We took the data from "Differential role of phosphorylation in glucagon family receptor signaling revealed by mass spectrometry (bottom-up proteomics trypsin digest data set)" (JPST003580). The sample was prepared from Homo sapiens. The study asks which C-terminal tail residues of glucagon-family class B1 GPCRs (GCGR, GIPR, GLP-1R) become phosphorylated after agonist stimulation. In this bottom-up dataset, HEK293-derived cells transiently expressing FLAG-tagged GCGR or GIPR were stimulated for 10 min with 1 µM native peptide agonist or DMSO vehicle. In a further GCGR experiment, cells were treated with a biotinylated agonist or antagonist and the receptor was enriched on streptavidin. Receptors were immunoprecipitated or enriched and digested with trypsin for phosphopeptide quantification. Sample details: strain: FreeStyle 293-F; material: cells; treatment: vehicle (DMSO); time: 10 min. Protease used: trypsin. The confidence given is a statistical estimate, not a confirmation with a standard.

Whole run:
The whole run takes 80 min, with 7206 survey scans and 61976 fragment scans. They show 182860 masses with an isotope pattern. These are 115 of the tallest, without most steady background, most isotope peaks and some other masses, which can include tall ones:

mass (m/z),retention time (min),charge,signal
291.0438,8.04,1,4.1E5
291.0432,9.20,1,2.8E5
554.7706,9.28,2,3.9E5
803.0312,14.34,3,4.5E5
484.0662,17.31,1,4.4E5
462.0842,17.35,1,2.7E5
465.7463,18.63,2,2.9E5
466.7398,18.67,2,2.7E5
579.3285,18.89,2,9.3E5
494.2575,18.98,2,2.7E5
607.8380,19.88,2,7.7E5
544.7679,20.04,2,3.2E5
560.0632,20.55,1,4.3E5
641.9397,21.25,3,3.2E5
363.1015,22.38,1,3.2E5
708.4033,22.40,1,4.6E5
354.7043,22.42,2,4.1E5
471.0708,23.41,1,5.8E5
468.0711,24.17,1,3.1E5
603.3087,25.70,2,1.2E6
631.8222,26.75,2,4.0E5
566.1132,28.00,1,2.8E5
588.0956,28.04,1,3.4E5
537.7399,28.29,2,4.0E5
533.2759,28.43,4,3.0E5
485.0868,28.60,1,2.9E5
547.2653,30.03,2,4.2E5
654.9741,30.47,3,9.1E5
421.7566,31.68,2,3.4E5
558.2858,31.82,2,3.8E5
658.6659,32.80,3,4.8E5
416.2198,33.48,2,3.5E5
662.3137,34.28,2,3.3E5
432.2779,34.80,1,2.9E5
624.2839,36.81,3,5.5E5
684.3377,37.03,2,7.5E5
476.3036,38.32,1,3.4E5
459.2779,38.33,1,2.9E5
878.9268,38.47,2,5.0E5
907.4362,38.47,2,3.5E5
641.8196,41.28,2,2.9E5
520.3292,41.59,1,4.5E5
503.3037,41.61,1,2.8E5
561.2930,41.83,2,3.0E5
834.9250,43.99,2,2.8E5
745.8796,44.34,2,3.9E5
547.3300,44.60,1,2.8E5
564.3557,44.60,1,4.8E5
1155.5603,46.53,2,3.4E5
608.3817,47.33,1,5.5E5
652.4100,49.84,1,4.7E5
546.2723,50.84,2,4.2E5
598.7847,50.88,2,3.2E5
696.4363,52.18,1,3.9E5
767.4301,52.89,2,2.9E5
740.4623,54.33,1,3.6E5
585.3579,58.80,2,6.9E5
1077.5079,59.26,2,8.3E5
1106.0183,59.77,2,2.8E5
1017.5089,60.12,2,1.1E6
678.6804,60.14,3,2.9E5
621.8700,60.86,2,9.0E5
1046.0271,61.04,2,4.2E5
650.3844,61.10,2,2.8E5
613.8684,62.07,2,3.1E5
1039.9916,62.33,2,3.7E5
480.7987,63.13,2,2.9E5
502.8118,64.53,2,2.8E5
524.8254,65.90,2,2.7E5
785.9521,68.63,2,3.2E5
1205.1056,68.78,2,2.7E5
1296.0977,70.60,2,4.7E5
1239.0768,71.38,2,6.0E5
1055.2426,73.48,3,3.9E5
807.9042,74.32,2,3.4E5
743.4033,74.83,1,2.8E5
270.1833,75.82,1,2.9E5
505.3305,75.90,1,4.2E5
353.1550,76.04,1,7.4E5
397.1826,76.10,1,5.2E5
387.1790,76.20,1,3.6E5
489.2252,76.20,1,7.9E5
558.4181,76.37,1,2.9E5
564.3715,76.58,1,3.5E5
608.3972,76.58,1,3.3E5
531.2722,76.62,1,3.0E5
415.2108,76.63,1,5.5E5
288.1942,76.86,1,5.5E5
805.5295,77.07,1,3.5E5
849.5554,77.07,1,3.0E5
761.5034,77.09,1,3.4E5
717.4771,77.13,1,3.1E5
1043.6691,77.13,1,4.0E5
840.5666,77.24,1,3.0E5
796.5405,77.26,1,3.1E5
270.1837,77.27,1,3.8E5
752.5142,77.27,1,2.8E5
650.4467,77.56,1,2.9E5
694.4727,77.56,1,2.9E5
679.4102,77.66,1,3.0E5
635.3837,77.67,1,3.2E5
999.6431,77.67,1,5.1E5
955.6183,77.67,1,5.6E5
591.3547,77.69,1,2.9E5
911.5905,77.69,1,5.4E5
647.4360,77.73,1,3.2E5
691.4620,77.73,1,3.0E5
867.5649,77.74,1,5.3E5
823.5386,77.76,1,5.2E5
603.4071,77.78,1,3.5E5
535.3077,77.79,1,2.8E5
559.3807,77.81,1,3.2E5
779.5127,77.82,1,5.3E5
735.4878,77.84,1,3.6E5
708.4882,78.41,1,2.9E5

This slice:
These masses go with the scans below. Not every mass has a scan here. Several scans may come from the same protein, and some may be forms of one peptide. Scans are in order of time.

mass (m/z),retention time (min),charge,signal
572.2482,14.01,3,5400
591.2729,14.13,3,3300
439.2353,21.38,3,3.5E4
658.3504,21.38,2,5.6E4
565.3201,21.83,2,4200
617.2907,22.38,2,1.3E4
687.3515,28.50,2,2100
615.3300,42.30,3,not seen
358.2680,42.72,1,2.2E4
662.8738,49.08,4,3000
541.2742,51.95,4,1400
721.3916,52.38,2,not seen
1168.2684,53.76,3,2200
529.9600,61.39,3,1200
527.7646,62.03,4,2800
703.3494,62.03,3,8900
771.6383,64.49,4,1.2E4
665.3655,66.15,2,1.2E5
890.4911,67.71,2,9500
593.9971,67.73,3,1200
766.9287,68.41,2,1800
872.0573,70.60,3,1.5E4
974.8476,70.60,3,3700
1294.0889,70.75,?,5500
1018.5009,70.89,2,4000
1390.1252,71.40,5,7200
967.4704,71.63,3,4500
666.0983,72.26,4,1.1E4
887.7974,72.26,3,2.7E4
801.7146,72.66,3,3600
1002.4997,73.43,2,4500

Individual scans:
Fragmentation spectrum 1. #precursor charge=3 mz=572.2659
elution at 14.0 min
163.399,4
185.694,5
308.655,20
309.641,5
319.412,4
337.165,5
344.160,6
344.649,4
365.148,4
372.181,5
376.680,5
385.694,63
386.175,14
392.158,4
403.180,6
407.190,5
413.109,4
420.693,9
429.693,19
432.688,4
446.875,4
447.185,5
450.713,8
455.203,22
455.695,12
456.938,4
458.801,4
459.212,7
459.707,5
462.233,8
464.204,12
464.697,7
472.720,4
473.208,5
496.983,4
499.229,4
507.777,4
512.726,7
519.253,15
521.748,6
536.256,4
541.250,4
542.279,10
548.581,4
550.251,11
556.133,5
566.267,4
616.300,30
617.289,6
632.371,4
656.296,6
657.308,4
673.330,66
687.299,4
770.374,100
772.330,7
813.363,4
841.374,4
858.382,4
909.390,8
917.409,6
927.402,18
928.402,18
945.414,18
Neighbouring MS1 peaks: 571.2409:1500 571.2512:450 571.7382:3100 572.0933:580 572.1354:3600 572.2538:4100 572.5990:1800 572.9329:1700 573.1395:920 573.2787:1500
Best match: GPHHLDNSSPGPGSEAR
Assignment confidence: almost certain
Lower-ranked matches: n/a
Protein: Ataxin-2-like protein (ATXN2L, Q8WWM7)
Annotated peaks:
y6++: 308.655
y7++: 337.165
y8++: 385.694
b7++: 386.175
b8-H2O++: 420.693
b8++: 429.693
y4: 462.233
b9-H2O++: 464.204
b9-NH3++: 464.697
y10++: 472.720
b9++: 473.208
b10-H2O++: 512.726
y5: 519.253
b10++: 521.748
b11-H2O++: 541.250
b5: 542.279
b11++: 550.251
precursor-H2O+++: 566.267
y6: 616.300
y7-NH3: 656.296
b6: 657.308
y7: 673.330
y8: 770.374
b8-NH3: 841.374
b8: 858.382
b9-H2O: 927.402
b9-NH3: 928.402
b9: 945.414

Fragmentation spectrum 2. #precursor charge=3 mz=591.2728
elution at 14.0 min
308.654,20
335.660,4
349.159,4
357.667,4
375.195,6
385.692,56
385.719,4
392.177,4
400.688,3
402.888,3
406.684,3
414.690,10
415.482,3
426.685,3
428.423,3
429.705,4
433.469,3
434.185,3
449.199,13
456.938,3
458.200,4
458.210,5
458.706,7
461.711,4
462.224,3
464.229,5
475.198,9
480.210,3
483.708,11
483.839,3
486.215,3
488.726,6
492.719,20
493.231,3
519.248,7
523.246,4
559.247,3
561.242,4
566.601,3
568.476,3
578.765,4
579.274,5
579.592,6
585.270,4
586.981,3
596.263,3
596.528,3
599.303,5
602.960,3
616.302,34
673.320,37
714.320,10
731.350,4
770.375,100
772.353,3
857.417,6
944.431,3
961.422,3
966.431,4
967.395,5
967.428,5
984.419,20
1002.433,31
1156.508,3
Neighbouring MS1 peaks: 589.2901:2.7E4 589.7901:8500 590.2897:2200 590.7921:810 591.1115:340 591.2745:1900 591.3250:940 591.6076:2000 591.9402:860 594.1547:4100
Compared with scan 1, the neutral mass is about 57.02 Da heavier. The peaks in common include that scan's y4, y5, y6, y6++, y7, y8 and y8++. Shifted by that mass, divided by the ion's charge: scan 1's b5 to 599.303, b6 to 714.320, b7++ to 414.690, b8++ to 458.210, b9 to 1002.433.
Best match: (cam)-GPHHLDNSSPGPGSEAR
Assignment confidence: about even
Lower-ranked matches: GPH(cam)HLDNSSPGPGSEAR (less likely)
Localization is not certain.
Protein: Ataxin-2-like protein (ATXN2L, Q8WWM7), if the peptide is right
Annotated peaks (first sequence):
y6++: 308.654
b3: 349.159
b6++: 357.667
y3: 375.195
y8++: 385.692
b7++: 414.690
b8-H2O++: 449.199
b8++: 458.210
y4: 462.224
b4: 486.215
b9-H2O++: 492.719
y5: 519.248
b11++: 578.765
precursor-H2O+++: 585.270
b5: 599.303
y6: 616.302
y7: 673.320
b6: 714.320
y8: 770.375
y15-NH3++: 772.353
y9: 857.417
y10: 944.431
b9-H2O: 984.419
b9: 1002.433
b11: 1156.508

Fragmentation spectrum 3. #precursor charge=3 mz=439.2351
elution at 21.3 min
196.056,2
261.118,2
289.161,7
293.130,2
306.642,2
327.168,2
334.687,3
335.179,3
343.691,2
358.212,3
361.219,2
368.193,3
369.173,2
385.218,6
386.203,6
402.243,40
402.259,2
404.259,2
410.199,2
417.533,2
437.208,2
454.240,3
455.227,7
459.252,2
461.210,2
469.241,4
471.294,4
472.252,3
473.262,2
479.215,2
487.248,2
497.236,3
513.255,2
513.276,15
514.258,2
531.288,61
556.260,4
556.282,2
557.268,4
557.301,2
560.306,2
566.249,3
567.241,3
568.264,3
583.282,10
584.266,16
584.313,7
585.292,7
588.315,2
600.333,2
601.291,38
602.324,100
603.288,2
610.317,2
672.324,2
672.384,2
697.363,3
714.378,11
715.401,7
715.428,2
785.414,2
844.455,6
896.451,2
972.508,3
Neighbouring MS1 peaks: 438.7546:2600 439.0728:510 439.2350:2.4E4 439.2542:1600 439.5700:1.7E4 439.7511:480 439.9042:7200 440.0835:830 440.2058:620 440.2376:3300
Best match: NTKQEIAEINR
Assignment confidence: almost certain
Lower-ranked matches: n/a
Protein: Keratin, type II cytoskeletal 6A (KRT6A, P02538) (or a close relative), a common contaminant
Annotated peaks:
y2: 289.161
b3-NH3: 327.168
y6++: 358.212
KQE-H2O internal: 368.193
y3-NH3: 385.218
KQE internal: 386.203
y3: 402.243
b4-H2O: 454.240
b4-NH3: 455.227
b4: 472.252
TKQE internal: 487.248
y4-H2O: 513.276
y4-NH3: 514.258
y4: 531.288
b5-H2O: 583.282
b5-NH3: 584.266
y5-H2O: 584.313
y5-NH3: 585.292
b5: 601.291
y5: 602.324
b6: 714.378
y6: 715.401
b7: 785.414
y7: 844.455
b8-H2O: 896.451
y8: 972.508

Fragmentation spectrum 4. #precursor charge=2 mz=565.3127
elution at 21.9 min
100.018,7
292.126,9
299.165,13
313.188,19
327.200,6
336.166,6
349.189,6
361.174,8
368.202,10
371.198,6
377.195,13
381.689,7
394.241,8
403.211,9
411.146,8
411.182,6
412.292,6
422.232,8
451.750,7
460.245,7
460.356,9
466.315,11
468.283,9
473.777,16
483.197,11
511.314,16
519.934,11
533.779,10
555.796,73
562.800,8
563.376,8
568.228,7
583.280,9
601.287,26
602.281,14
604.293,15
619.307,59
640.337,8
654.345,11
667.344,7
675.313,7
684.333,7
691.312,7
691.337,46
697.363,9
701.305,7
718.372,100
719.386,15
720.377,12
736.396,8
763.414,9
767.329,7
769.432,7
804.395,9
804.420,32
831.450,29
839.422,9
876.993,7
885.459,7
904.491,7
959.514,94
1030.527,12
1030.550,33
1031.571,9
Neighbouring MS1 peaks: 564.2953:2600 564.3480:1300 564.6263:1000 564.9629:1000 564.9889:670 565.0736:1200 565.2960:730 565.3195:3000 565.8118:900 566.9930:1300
Best match: VAGALVQNTEK
Assignment confidence: almost certain
Lower-ranked matches: n/a
Protein: Serine/threonine-protein phosphatase 6 regulatory subunit 1 (PPP6R1, Q9UPN7)
Annotated peaks:
AGAL internal: 313.188
b5-H2O: 394.241
y8++: 451.750
y5-H2O: 601.287
y5-NH3: 602.281
y5: 619.307
y6: 718.372
b8-NH3: 736.396
y7: 831.450
y8-NH3: 885.459
y9: 959.514
y10: 1030.550

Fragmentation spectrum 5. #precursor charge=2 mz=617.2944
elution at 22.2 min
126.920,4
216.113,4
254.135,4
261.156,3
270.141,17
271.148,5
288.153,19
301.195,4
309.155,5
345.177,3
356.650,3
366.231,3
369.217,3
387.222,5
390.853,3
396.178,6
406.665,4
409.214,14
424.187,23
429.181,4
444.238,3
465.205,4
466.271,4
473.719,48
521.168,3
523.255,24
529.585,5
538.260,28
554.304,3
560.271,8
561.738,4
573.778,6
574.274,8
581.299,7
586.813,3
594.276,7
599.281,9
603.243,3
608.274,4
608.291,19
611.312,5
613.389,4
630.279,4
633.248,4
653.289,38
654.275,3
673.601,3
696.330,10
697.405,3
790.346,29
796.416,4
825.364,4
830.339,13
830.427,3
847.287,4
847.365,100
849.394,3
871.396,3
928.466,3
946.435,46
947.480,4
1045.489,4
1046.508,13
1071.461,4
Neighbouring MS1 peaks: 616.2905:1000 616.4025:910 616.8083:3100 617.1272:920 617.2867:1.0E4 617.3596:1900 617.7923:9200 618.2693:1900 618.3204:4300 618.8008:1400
Best match: IGTHEDDKYR
Assignment confidence: less likely
Lower-ranked matches: n/a
Protein: Inosine-5'-monophosphate dehydrogenase 2 (IMPDH2, P12268), if the peptide is right
Annotated peaks:
b4: 409.214
y3: 466.271
b5: 538.260
y4: 581.299
precursor-H2O++: 608.291
b6: 653.289
y5: 696.330
y6: 825.364

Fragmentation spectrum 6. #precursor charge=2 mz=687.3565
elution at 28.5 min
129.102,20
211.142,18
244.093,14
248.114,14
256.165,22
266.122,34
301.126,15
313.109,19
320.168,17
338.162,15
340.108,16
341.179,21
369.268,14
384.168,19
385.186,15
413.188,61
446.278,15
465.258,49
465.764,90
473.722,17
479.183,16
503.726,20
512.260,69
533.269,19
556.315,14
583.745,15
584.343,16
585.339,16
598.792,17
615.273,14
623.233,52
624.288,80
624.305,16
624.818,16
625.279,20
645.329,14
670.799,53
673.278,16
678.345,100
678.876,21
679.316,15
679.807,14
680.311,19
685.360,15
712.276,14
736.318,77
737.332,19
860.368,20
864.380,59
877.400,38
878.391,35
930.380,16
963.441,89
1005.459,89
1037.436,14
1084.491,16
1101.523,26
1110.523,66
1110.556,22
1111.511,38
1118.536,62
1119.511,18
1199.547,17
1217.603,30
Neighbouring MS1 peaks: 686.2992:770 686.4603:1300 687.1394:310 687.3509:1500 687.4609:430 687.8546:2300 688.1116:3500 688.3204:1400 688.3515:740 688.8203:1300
Best match: (cam)-VVIQSNDDIASR
Assignment confidence: more likely than not
Lower-ranked matches: n/a
Protein: Ubiquitin carboxyl-terminal hydrolase 9X (USP9X, Q93008), if the peptide is right
Annotated peaks:
a1: 129.102
b2: 256.165
y4: 446.278
b5: 584.343
precursor-H2O++: 678.345
y8-NH3: 860.368
y8: 877.400
y9: 1005.459
y10-NH3: 1101.523
y10: 1118.536
y11: 1217.603

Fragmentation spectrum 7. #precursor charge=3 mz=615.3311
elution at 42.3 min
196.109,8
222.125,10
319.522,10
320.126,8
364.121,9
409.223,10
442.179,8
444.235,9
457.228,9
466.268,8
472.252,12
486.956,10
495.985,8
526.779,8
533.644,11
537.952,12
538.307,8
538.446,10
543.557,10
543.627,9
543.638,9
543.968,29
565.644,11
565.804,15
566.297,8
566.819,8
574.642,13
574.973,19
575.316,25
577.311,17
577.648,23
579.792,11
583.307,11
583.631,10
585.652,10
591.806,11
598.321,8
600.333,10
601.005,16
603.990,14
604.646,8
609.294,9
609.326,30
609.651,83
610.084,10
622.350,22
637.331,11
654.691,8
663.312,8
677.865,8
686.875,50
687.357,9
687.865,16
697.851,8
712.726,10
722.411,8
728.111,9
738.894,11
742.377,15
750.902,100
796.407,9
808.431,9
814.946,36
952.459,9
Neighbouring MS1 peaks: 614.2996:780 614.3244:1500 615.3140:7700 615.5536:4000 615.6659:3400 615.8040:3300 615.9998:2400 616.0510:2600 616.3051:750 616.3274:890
Best match: NTKQEIAEINRMIQR
Assignment confidence: highly likely
Lower-ranked matches: n/a
Protein: Keratin, type II cytoskeletal 6A (KRT6A, P02538) (or a close relative), a common contaminant
Annotated peaks:
y6++: 409.223
b4: 472.252
y13+++: 543.638
y9++: 565.804
precursor-H2O+++: 609.326
precursor-NH3+++: 609.651
y10++: 622.350
y11-H2O++: 677.865
y11++: 686.875
y12-NH3++: 742.377
y12++: 750.902
y13++: 814.946

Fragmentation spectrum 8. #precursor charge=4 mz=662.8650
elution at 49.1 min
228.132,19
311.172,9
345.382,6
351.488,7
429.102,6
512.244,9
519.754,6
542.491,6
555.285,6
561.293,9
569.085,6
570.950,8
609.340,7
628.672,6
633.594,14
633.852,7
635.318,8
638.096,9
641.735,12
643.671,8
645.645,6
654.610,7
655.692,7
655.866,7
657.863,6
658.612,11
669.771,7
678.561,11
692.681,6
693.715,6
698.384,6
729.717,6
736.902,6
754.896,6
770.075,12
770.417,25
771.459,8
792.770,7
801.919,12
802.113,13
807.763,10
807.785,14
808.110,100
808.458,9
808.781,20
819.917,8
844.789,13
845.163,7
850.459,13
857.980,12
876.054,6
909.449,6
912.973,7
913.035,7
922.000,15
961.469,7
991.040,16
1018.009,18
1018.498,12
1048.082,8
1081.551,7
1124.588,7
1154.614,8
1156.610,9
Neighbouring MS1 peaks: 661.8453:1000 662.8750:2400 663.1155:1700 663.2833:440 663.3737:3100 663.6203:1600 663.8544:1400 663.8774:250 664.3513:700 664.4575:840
Best match: VQISQLHQEIQRLQSQTENLKK
Assignment confidence: highly likely
Lower-ranked matches: n/a
Protein: Keratin, type II cytoskeletal 78 (KRT78, Q8N1N4) (or a close relative), a common contaminant
Annotated peaks:
b2: 228.132
y21++++: 638.096
precursor-NH3++++: 658.612
y17+++: 698.384
y12++: 736.902
y19+++: 770.075
y20+++: 807.785
y21+++: 850.459
y14++: 857.980
y15++: 922.000
y19++: 1154.614

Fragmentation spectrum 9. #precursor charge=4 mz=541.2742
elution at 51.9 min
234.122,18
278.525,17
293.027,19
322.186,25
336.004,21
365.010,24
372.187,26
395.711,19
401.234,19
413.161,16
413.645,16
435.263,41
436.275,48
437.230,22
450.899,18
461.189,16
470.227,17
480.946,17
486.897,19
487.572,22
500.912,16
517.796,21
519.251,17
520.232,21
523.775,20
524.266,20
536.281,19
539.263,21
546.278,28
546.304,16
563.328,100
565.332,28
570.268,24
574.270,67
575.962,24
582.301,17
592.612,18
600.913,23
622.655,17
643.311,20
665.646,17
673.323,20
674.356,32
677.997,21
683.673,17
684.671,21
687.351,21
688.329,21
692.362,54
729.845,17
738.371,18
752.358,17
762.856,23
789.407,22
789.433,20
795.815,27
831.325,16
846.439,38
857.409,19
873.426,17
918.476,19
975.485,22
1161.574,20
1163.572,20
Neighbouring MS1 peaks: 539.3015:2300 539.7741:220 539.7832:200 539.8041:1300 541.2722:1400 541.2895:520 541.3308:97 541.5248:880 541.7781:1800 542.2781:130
Best match: LGEHHLWKWEGPEQLFR
Assignment confidence: almost certain
Lower-ranked matches: n/a
Protein: Kallikrein-9 (KLK9, Q9UKQ9)
Annotated peaks:
y2: 322.186
y3: 435.263
b7++: 437.230
GEHH internal: 461.189
a5: 546.278
y4-NH3: 546.304
y4: 563.328
b5: 574.270
y13+++: 575.962
y5-H2O: 674.356
y16+++: 683.673
b6: 687.351
y5: 692.362
y11++: 738.371
y6: 789.433
y7: 846.439
b7: 873.426
y8: 975.485
y9: 1161.574

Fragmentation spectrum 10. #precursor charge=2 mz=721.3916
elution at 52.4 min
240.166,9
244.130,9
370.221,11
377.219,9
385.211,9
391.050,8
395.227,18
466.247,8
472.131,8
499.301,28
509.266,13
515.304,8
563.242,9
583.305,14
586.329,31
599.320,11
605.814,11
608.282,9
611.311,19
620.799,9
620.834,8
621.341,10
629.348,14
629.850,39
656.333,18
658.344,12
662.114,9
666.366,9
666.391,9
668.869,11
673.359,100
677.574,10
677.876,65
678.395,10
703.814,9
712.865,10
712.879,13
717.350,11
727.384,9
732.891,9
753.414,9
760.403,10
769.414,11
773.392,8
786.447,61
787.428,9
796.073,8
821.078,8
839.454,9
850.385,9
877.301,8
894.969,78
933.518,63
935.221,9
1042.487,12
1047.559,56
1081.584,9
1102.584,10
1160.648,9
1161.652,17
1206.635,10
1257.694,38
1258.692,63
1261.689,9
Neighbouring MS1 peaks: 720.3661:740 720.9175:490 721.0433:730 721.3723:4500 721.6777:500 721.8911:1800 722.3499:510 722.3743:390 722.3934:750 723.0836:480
Best match: SPPLNFLSSPVQR
Assignment confidence: almost certain
Lower-ranked matches: n/a
Protein: Exportin-4 (XPO4, Q9C0E2)
Annotated peaks:
b4-H2O: 377.219
y7-NH3++: 385.211
b4: 395.227
y4: 499.301
b5: 509.266
y5: 586.329
y11-NH3++: 620.834
y11-NH3++ isotope: 621.341
y11++: 629.348
b6: 656.333
y12-H2O++: 668.869
y6: 673.359
y12++: 677.876
precursor-NH3++: 712.879
b7: 769.414
y7: 786.447
y8: 933.518
y9: 1047.559
y10: 1160.648
y11: 1257.694

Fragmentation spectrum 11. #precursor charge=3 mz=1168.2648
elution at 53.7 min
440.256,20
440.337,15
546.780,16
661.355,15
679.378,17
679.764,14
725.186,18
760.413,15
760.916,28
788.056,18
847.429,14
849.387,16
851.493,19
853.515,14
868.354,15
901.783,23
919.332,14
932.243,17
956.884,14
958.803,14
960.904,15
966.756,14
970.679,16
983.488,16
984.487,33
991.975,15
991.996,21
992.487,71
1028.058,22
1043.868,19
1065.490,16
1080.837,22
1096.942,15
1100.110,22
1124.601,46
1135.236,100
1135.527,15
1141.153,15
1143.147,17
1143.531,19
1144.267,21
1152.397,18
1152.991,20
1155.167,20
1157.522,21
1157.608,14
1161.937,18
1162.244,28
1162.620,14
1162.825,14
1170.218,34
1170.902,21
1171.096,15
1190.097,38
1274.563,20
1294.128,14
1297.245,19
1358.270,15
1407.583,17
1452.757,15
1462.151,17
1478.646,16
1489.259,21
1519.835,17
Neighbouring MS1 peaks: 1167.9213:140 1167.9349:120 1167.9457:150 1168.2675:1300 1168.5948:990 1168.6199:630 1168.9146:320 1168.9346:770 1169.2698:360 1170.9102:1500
Best match: VSGEEELHTGPPAPQ(deam)GPLSVPQGLPTQSLASPPAR
Assignment confidence: less likely
Lower-ranked matches: VSGEEELHTGPPAPQGPLSVPQGLPTQSLASPPAR via the M+1 peak (less likely)
The extra dalton could be deamidation or an isotope peak.
Protein: Serine/threonine-protein phosphatase 6 regulatory subunit 1 (PPP6R1, Q9UPN7), if the peptide is right
Annotated peaks (first sequence):
y4: 440.256
y15++: 760.413
b20-H2O++: 983.488
b20++: 992.487
y22++: 1100.110
y11: 1124.601
y34+++: 1135.236
precursor-H2O+++: 1162.244
b24++: 1190.097
y15: 1519.835

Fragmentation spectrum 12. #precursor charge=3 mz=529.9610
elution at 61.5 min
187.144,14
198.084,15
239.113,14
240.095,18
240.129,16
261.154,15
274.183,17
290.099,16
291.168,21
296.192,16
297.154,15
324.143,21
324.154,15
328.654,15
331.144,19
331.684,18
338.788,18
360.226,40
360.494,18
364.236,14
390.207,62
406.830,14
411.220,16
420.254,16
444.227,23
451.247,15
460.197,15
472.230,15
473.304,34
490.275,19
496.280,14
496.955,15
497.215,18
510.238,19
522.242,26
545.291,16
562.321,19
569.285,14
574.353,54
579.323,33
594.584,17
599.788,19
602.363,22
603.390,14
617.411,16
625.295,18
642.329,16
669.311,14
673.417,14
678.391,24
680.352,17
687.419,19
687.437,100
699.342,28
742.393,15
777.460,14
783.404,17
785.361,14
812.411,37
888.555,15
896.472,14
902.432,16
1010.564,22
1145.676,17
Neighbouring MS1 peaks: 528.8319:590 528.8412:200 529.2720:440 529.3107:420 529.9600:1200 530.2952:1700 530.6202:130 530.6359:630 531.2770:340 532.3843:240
Best match: VAC(cam)ITEQVLTLVNK
Assignment confidence: almost certain
Lower-ranked matches: n/a
Protein: Dolichyl-diphosphooligosaccharide--protein glycosyltransferase subunit 1 (RPN1, P04843)
Annotated peaks:
y2: 261.154
b3: 331.144
y3: 360.226
b4: 444.227
y4: 473.304
y5: 574.353
y6: 687.437
b7-NH3: 785.361

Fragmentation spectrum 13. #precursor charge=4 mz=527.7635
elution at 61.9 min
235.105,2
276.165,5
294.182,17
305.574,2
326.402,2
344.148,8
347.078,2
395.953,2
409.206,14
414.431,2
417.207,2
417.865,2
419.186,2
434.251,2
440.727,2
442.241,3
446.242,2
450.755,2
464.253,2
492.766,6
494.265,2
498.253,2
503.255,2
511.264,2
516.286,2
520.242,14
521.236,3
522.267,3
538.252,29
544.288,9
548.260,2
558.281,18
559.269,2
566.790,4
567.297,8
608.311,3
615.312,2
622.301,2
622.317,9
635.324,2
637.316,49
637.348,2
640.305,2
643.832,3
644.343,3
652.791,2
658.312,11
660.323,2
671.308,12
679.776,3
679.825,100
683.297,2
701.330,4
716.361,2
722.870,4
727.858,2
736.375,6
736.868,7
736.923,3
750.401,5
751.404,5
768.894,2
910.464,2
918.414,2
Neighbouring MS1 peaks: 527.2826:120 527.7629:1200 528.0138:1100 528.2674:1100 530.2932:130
Best match: GRLDSELRGMQDLVEDFK
Assignment confidence: almost certain
Lower-ranked matches: n/a
Protein: Keratin, type II cytoskeletal 6A (KRT6A, P02538) (or a close relative), a common contaminant
Annotated peaks:
y2: 294.182
y3: 409.206
b4: 442.241
b8++: 464.253
b9++: 492.766
b5-H2O: 511.264
y4-H2O: 520.242
y4: 538.252
b10++: 558.281
b15+++: 567.297
b11++: 622.317
y5: 637.316
b6-H2O: 640.305
b6: 658.312
y11-H2O++: 660.323
b12-NH3++: 671.308
b12++: 679.825
b13-NH3++: 727.858
b13++: 736.375
y6: 750.401
b8-NH3: 910.464

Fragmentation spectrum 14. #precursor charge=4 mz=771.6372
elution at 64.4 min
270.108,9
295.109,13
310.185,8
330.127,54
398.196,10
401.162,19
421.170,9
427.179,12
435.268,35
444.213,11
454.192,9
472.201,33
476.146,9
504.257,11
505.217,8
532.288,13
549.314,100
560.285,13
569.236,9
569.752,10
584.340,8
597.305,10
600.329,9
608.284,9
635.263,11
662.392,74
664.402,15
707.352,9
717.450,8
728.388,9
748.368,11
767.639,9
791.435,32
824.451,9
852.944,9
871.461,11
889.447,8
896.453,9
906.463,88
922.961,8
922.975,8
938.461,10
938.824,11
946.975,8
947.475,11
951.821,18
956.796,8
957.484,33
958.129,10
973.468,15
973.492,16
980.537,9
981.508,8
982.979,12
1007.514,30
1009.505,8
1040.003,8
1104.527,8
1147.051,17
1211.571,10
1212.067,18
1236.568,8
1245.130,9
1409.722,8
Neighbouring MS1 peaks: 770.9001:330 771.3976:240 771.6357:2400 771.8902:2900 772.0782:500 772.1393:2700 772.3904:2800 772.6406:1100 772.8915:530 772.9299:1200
Best match: DVDAAYMNKVELQAKADTLTDEINFLR
Assignment confidence: highly likely
Lower-ranked matches: n/a
Protein: Keratin, type II cytoskeletal 6A (KRT6A, P02538) (or a close relative), a common contaminant
Annotated peaks:
YM internal: 295.109
b3: 330.127
b4: 401.162
DAAY internal: 421.170
y3: 435.268
b5-H2O: 454.192
b5: 472.201
y8++: 504.257
y4-NH3: 532.288
y4: 549.314
b6: 635.263
y5: 662.392
y6: 791.435
y22+++: 871.461
y7-NH3: 889.447
y7: 906.463
b18-H2O++: 973.468
y8: 1007.514
b21++: 1147.051
b22++: 1211.571
b22++ isotope: 1212.067
b11: 1236.568

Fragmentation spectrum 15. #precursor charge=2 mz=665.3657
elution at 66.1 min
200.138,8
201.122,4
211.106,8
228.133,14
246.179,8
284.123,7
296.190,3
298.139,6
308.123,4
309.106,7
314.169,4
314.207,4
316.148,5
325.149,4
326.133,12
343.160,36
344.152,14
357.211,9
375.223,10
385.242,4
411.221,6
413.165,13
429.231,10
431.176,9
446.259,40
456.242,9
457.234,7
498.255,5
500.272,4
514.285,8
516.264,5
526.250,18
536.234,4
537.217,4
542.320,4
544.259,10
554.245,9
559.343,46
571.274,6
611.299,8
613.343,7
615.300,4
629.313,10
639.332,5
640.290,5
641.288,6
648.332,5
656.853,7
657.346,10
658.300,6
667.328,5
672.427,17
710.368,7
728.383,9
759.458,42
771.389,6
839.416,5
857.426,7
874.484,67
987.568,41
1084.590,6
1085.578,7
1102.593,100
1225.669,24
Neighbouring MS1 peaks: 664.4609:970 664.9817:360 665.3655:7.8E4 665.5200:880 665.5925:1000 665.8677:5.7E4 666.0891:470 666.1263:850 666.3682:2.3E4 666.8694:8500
Best match: NLDLDSIIAEVK
Assignment confidence: almost certain
Lower-ranked matches: n/a
Protein: Keratin, type II cytoskeletal 6A (KRT6A, P02538) (or a close relative), a common contaminant
Annotated peaks:
a2: 200.138
SI internal: 201.122
b2-NH3: 211.106
b2: 228.133
y2: 246.179
LDS-H2O internal: 298.139
IAE internal: 314.169
SII internal: 314.207
LDS internal: 316.148
b3-H2O: 325.149
b3-NH3: 326.133
b3: 343.160
y3-H2O: 357.211
y3: 375.223
SIIA internal: 385.242
y4-NH3: 429.231
DLDS internal: 431.176
y4: 446.259
b4: 456.242
y5-NH3: 542.320
b5-NH3: 554.245
y5: 559.343
b5: 571.274
b6-H2O: 640.290
precursor-NH3++: 656.853
b6: 658.300
y6: 672.427
y7: 759.458
b7: 771.389
y8: 874.484
y9: 987.568
y10-H2O: 1084.590
y10: 1102.593

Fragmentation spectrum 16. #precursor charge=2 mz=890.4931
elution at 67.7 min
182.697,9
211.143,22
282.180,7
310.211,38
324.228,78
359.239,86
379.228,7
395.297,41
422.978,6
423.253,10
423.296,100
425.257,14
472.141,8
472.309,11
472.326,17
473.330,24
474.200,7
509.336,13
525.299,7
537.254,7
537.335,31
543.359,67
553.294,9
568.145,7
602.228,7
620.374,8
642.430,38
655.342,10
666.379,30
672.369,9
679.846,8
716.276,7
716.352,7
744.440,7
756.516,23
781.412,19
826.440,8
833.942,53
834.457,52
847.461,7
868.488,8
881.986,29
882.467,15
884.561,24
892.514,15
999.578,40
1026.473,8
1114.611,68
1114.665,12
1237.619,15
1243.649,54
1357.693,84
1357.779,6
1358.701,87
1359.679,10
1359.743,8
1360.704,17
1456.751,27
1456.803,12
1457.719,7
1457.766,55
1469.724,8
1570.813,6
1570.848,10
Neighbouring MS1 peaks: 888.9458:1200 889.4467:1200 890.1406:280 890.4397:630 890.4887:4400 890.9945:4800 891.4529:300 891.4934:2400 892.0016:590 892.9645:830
Best match: LPIVNEDDELVAIIAR
Assignment confidence: almost certain
Lower-ranked matches: n/a
Protein: Inosine-5'-monophosphate dehydrogenase 2 (IMPDH2, P12268)
Annotated peaks:
b2: 211.143
PIV internal: 310.211
b3: 324.228
y3: 359.239
a4: 395.297
b4: 423.296
y4: 472.326
b5: 537.335
y5: 543.359
PIVNE internal: 553.294
y6: 642.430
b6: 666.379
b7: 781.412
y15++: 833.942
precursor-NH3++: 881.986
y8: 884.561
y9: 999.578
y10: 1114.611
b11: 1237.619
y11: 1243.649
y12: 1357.693
y12 isotope: 1358.701
y13: 1456.751

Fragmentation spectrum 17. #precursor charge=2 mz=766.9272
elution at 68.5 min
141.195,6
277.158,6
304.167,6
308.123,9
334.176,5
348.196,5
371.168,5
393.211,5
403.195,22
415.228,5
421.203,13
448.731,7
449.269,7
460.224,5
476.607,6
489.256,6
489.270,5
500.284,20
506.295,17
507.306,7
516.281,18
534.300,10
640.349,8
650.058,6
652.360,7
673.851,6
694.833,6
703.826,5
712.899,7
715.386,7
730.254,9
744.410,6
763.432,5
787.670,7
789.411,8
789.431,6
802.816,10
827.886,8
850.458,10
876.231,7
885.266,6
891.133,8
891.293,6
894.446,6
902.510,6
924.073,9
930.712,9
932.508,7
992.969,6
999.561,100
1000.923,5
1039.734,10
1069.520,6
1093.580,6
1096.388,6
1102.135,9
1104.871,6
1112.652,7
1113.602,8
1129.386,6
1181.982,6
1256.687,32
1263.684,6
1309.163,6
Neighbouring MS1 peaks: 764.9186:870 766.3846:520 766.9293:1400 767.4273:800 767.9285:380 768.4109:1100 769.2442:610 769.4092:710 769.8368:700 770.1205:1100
Best match: LYGSLPLC(cam)VLLER
Assignment confidence: almost certain
Lower-ranked matches: n/a
Protein: CAAX prenyl protease 2 (RCE1, Q9Y256)
Annotated peaks:
b2: 277.158
y2: 304.167
YGS internal: 308.123
b3: 334.176
a4: 393.211
b4-H2O: 403.195
b4: 421.203
y8++: 500.284
a5: 506.295
b5-H2O: 516.281
b5: 534.300
y6: 789.431
y7: 902.510
y8: 999.561
y9: 1112.652
y11: 1256.687

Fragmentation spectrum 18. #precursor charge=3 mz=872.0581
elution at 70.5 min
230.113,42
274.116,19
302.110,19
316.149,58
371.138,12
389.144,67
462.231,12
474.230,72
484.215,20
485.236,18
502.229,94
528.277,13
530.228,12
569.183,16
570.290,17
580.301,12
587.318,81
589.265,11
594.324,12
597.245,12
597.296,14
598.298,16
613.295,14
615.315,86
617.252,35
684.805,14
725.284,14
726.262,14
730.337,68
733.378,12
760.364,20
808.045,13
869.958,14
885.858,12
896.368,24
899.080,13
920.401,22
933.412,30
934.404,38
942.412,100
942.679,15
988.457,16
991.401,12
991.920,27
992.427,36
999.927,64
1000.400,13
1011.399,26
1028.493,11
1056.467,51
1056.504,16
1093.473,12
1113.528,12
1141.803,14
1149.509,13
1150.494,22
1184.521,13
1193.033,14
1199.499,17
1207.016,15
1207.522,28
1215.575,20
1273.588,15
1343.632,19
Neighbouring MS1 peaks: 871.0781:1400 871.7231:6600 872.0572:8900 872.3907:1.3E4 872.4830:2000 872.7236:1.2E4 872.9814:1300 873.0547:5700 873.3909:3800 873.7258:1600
Best match: unassigned

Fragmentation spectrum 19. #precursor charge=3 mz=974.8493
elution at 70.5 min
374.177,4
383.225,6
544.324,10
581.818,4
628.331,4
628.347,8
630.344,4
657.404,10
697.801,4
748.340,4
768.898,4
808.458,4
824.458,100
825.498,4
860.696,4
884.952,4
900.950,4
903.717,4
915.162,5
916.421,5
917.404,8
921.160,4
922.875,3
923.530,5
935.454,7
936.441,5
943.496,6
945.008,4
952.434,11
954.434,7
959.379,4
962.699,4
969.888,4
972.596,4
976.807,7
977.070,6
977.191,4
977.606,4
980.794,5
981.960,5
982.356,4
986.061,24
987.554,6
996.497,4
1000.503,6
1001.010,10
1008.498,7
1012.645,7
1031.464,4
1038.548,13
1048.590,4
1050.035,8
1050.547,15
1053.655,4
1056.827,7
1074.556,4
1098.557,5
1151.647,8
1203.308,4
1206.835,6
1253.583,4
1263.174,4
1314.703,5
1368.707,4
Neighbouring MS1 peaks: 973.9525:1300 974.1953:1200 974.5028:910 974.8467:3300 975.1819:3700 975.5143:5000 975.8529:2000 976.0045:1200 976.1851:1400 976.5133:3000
Best match: SVTIC(cam)DYLPPHLVIYIDVPVPEVQR
Assignment confidence: highly likely
Lower-ranked matches: n/a
Protein: NADH dehydrogenase [ubiquinone] 1 alpha subcomplex subunit 10, mitochondrial (NDUFA10, O95299)
Annotated peaks:
b4-H2O: 383.225
PPHLV internal: 544.324
y5: 628.347
PPHLVI internal: 657.404
y7: 824.458
y8: 923.530
b8: 952.434
y17-H2O++: 977.070
y17++: 986.061
b17++: 1000.503
b17++ isotope: 1001.010
b9-H2O: 1031.464
y9: 1038.548
b18++: 1050.035
b19++: 1098.557
y10: 1151.647
y11: 1314.703
y23++: 1368.707

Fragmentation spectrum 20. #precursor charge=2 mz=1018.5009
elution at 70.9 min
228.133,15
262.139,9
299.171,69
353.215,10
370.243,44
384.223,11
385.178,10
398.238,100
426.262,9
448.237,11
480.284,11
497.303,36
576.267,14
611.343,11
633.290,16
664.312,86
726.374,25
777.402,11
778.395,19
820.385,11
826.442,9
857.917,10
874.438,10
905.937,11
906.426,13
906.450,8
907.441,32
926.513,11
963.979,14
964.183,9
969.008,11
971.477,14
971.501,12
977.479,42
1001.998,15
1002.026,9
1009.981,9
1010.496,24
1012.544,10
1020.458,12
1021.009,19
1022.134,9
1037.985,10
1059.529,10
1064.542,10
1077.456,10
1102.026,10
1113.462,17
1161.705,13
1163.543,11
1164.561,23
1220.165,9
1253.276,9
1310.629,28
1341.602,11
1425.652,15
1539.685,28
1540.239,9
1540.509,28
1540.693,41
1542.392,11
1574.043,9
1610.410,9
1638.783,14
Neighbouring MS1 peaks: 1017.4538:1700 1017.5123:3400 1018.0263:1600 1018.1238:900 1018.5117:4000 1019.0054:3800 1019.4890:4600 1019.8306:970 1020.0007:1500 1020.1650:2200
Best match: LNAVVNDFWAEISESVDK
Assignment confidence: almost certain
Lower-ranked matches: n/a
Protein: 26S proteasome non-ATPase regulatory subunit 1 (PSMD1, Q99460)
Annotated peaks:
b2: 228.133
y2: 262.139
b3: 299.171
a4: 370.243
NAVV internal: 384.223
b4: 398.238
y4: 448.237
b5-NH3: 480.284
b5: 497.303
b6: 611.343
y6: 664.312
b7: 726.374
y7: 777.402
y8: 906.450
y9: 977.479
precursor-NH3++: 1009.981
b9: 1059.529
y10: 1163.543
y11: 1310.629
y12: 1425.652
y13: 1539.685
y13 isotope: 1540.693
y14: 1638.783

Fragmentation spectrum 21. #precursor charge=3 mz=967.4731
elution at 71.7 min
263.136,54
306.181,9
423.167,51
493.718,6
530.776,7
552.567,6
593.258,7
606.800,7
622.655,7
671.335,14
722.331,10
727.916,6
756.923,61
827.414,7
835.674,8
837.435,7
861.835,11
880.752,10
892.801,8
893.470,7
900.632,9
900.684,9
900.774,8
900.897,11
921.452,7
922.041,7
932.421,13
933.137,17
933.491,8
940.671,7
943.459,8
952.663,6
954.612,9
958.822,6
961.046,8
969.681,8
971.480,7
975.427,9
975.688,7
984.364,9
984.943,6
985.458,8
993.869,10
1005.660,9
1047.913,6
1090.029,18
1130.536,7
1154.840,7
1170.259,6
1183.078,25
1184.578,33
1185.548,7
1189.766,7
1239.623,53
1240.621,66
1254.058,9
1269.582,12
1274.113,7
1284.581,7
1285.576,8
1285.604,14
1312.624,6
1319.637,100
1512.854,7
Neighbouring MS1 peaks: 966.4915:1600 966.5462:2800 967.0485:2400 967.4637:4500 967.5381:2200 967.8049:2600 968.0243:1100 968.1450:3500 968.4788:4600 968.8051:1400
Best match: C(cam)LQQALHTFQNDIHVYPIWLC(cam)PF
Assignment confidence: about even
Lower-ranked matches: n/a
Protein: Delta(24)-sterol reductase (DHCR24, Q15392), if the peptide is right
Annotated peaks:
y2: 263.136
y3: 423.167
b11++: 671.335
y5: 722.331
b18++: 1090.029
b19++: 1183.078
b20++: 1239.623
b21++: 1319.637

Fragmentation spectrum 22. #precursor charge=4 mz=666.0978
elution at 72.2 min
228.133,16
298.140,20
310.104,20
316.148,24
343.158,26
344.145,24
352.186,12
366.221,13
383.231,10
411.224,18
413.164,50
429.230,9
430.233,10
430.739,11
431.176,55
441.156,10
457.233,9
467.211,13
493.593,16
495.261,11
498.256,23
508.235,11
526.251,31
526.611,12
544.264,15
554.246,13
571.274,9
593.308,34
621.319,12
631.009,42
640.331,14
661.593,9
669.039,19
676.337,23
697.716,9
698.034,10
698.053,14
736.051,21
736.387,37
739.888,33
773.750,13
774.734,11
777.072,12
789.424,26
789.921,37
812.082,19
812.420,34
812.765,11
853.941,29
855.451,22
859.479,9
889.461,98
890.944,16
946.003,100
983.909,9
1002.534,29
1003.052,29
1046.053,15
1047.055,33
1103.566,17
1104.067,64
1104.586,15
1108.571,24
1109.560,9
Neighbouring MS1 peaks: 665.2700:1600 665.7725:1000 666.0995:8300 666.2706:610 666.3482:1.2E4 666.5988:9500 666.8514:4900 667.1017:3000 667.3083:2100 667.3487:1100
Against scan 15, this peptide measures about 1331.65 Da heavier. The peaks in common include that scan's b2, b3 and b5.
Best match: NLDLDSIIAEVKAQYEEIAQRSR
Assignment confidence: almost certain
Lower-ranked matches: n/a
Protein: Keratin, type II cytoskeletal 6A (KRT6A, P02538) (or a close relative), a common contaminant
Annotated peaks:
b2: 228.133
LDS-H2O internal: 298.140
LDS internal: 316.148
b3: 343.158
DLD internal: 344.145
LDSI internal: 429.230
y7++: 430.233
DLDS internal: 431.176
y12+++: 493.593
y13+++: 526.611
b5-NH3: 554.246
b5: 571.274
y15+++: 593.308
y16+++: 631.009
y10++: 640.331
precursor-H2O++++: 661.593
y18+++: 697.716
y18+++ isotope: 698.053
y19+++: 736.051
y19+++ isotope: 736.387
y12++: 739.888
y20+++: 773.750
y13++: 789.424
y13++ isotope: 789.921
y21+++: 812.082
y21+++ isotope: 812.420
y14++: 853.941
y7: 859.479
y15++: 889.461
y16++: 946.003
y17++: 1002.534
y18++: 1046.053
y19++: 1103.566

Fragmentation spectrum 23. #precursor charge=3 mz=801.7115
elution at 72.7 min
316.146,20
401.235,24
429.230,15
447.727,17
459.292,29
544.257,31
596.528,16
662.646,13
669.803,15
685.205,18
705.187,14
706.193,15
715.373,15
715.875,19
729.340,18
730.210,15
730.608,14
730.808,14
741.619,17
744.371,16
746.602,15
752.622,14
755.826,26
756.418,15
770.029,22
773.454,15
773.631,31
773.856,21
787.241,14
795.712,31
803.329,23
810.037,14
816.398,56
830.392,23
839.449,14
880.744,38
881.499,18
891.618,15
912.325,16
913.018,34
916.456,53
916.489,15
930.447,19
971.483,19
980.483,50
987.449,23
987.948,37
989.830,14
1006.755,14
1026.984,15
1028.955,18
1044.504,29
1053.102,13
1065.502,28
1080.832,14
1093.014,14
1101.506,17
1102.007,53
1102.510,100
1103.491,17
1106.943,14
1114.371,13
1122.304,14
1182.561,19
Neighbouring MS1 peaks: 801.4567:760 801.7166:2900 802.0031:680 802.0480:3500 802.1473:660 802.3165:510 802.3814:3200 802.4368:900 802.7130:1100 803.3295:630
Best match: no confident match

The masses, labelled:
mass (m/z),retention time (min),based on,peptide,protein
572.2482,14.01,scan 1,GPHHLDNSSPGPGSEAR,ATXN2L
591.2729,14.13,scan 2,(cam)-GPHHLDNSSPGPGSEAR (uncertain),"ATXN2L, if the peptide is right"
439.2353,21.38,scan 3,NTKQEIAEINR,"KRT6A (or a close relative), a contaminant"
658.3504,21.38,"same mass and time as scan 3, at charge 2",NTKQEIAEINR,"KRT6A (or a close relative), a contaminant"
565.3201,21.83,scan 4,VAGALVQNTEK,PPP6R1
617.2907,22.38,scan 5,IGTHEDDKYR (only a guess),"IMPDH2, if the peptide is right"
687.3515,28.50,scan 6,(cam)-VVIQSNDDIASR (uncertain),"USP9X, if the peptide is right"
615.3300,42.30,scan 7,NTKQEIAEINRMIQR,"KRT6A (or a close relative), a contaminant"
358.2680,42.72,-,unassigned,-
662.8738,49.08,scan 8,VQISQLHQEIQRLQSQTENLKK,"KRT78 (or a close relative), a contaminant"
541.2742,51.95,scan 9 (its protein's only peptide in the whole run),LGEHHLWKWEGPEQLFR,KLK9 (rests on one peptide)
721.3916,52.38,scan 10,SPPLNFLSSPVQR,XPO4
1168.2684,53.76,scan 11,VSGEEELHTGPPAPQ(deam)GPLSVPQGLPTQSLASPPAR (only a guess),"PPP6R1, if the peptide is right"
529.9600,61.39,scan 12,VAC(cam)ITEQVLTLVNK,RPN1
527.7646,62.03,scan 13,GRLDSELRGMQDLVEDFK,"KRT6A (or a close relative), a contaminant"
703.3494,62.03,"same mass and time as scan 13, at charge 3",GRLDSELRGMQDLVEDFK,"KRT6A (or a close relative), a contaminant"
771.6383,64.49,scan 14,DVDAAYMNKVELQAKADTLTDEINFLR,"KRT6A (or a close relative), a contaminant"
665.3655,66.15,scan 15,NLDLDSIIAEVK,"KRT6A (or a close relative), a contaminant"
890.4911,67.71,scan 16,LPIVNEDDELVAIIAR,IMPDH2
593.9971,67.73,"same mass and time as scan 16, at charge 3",LPIVNEDDELVAIIAR,IMPDH2
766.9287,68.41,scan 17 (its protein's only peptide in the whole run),LYGSLPLC(cam)VLLER,RCE1 (rests on one peptide)
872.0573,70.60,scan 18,unassigned,-
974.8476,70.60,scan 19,SVTIC(cam)DYLPPHLVIYIDVPVPEVQR,NDUFA10
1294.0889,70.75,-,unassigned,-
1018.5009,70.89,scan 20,LNAVVNDFWAEISESVDK,PSMD1
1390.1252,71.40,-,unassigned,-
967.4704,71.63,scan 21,C(cam)LQQALHTFQNDIHVYPIWLC(cam)PF (uncertain),"DHCR24, if the peptide is right"
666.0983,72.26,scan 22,NLDLDSIIAEVKAQYEEIAQRSR,"KRT6A (or a close relative), a contaminant"
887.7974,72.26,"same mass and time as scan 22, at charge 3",NLDLDSIIAEVKAQYEEIAQRSR,"KRT6A (or a close relative), a contaminant"
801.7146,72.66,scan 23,unassigned,-
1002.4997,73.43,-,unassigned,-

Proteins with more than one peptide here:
- Scans 3, 7, 13, 14, 15 and 22: 6 peptides of Keratin, type II cytoskeletal 6A (KRT6A, P02538), a common contaminant. These scans cover residues 233-250, 273-299, 327-349 and 376-390 of its 564 residues. 5 of the peptides could also come from a close relative.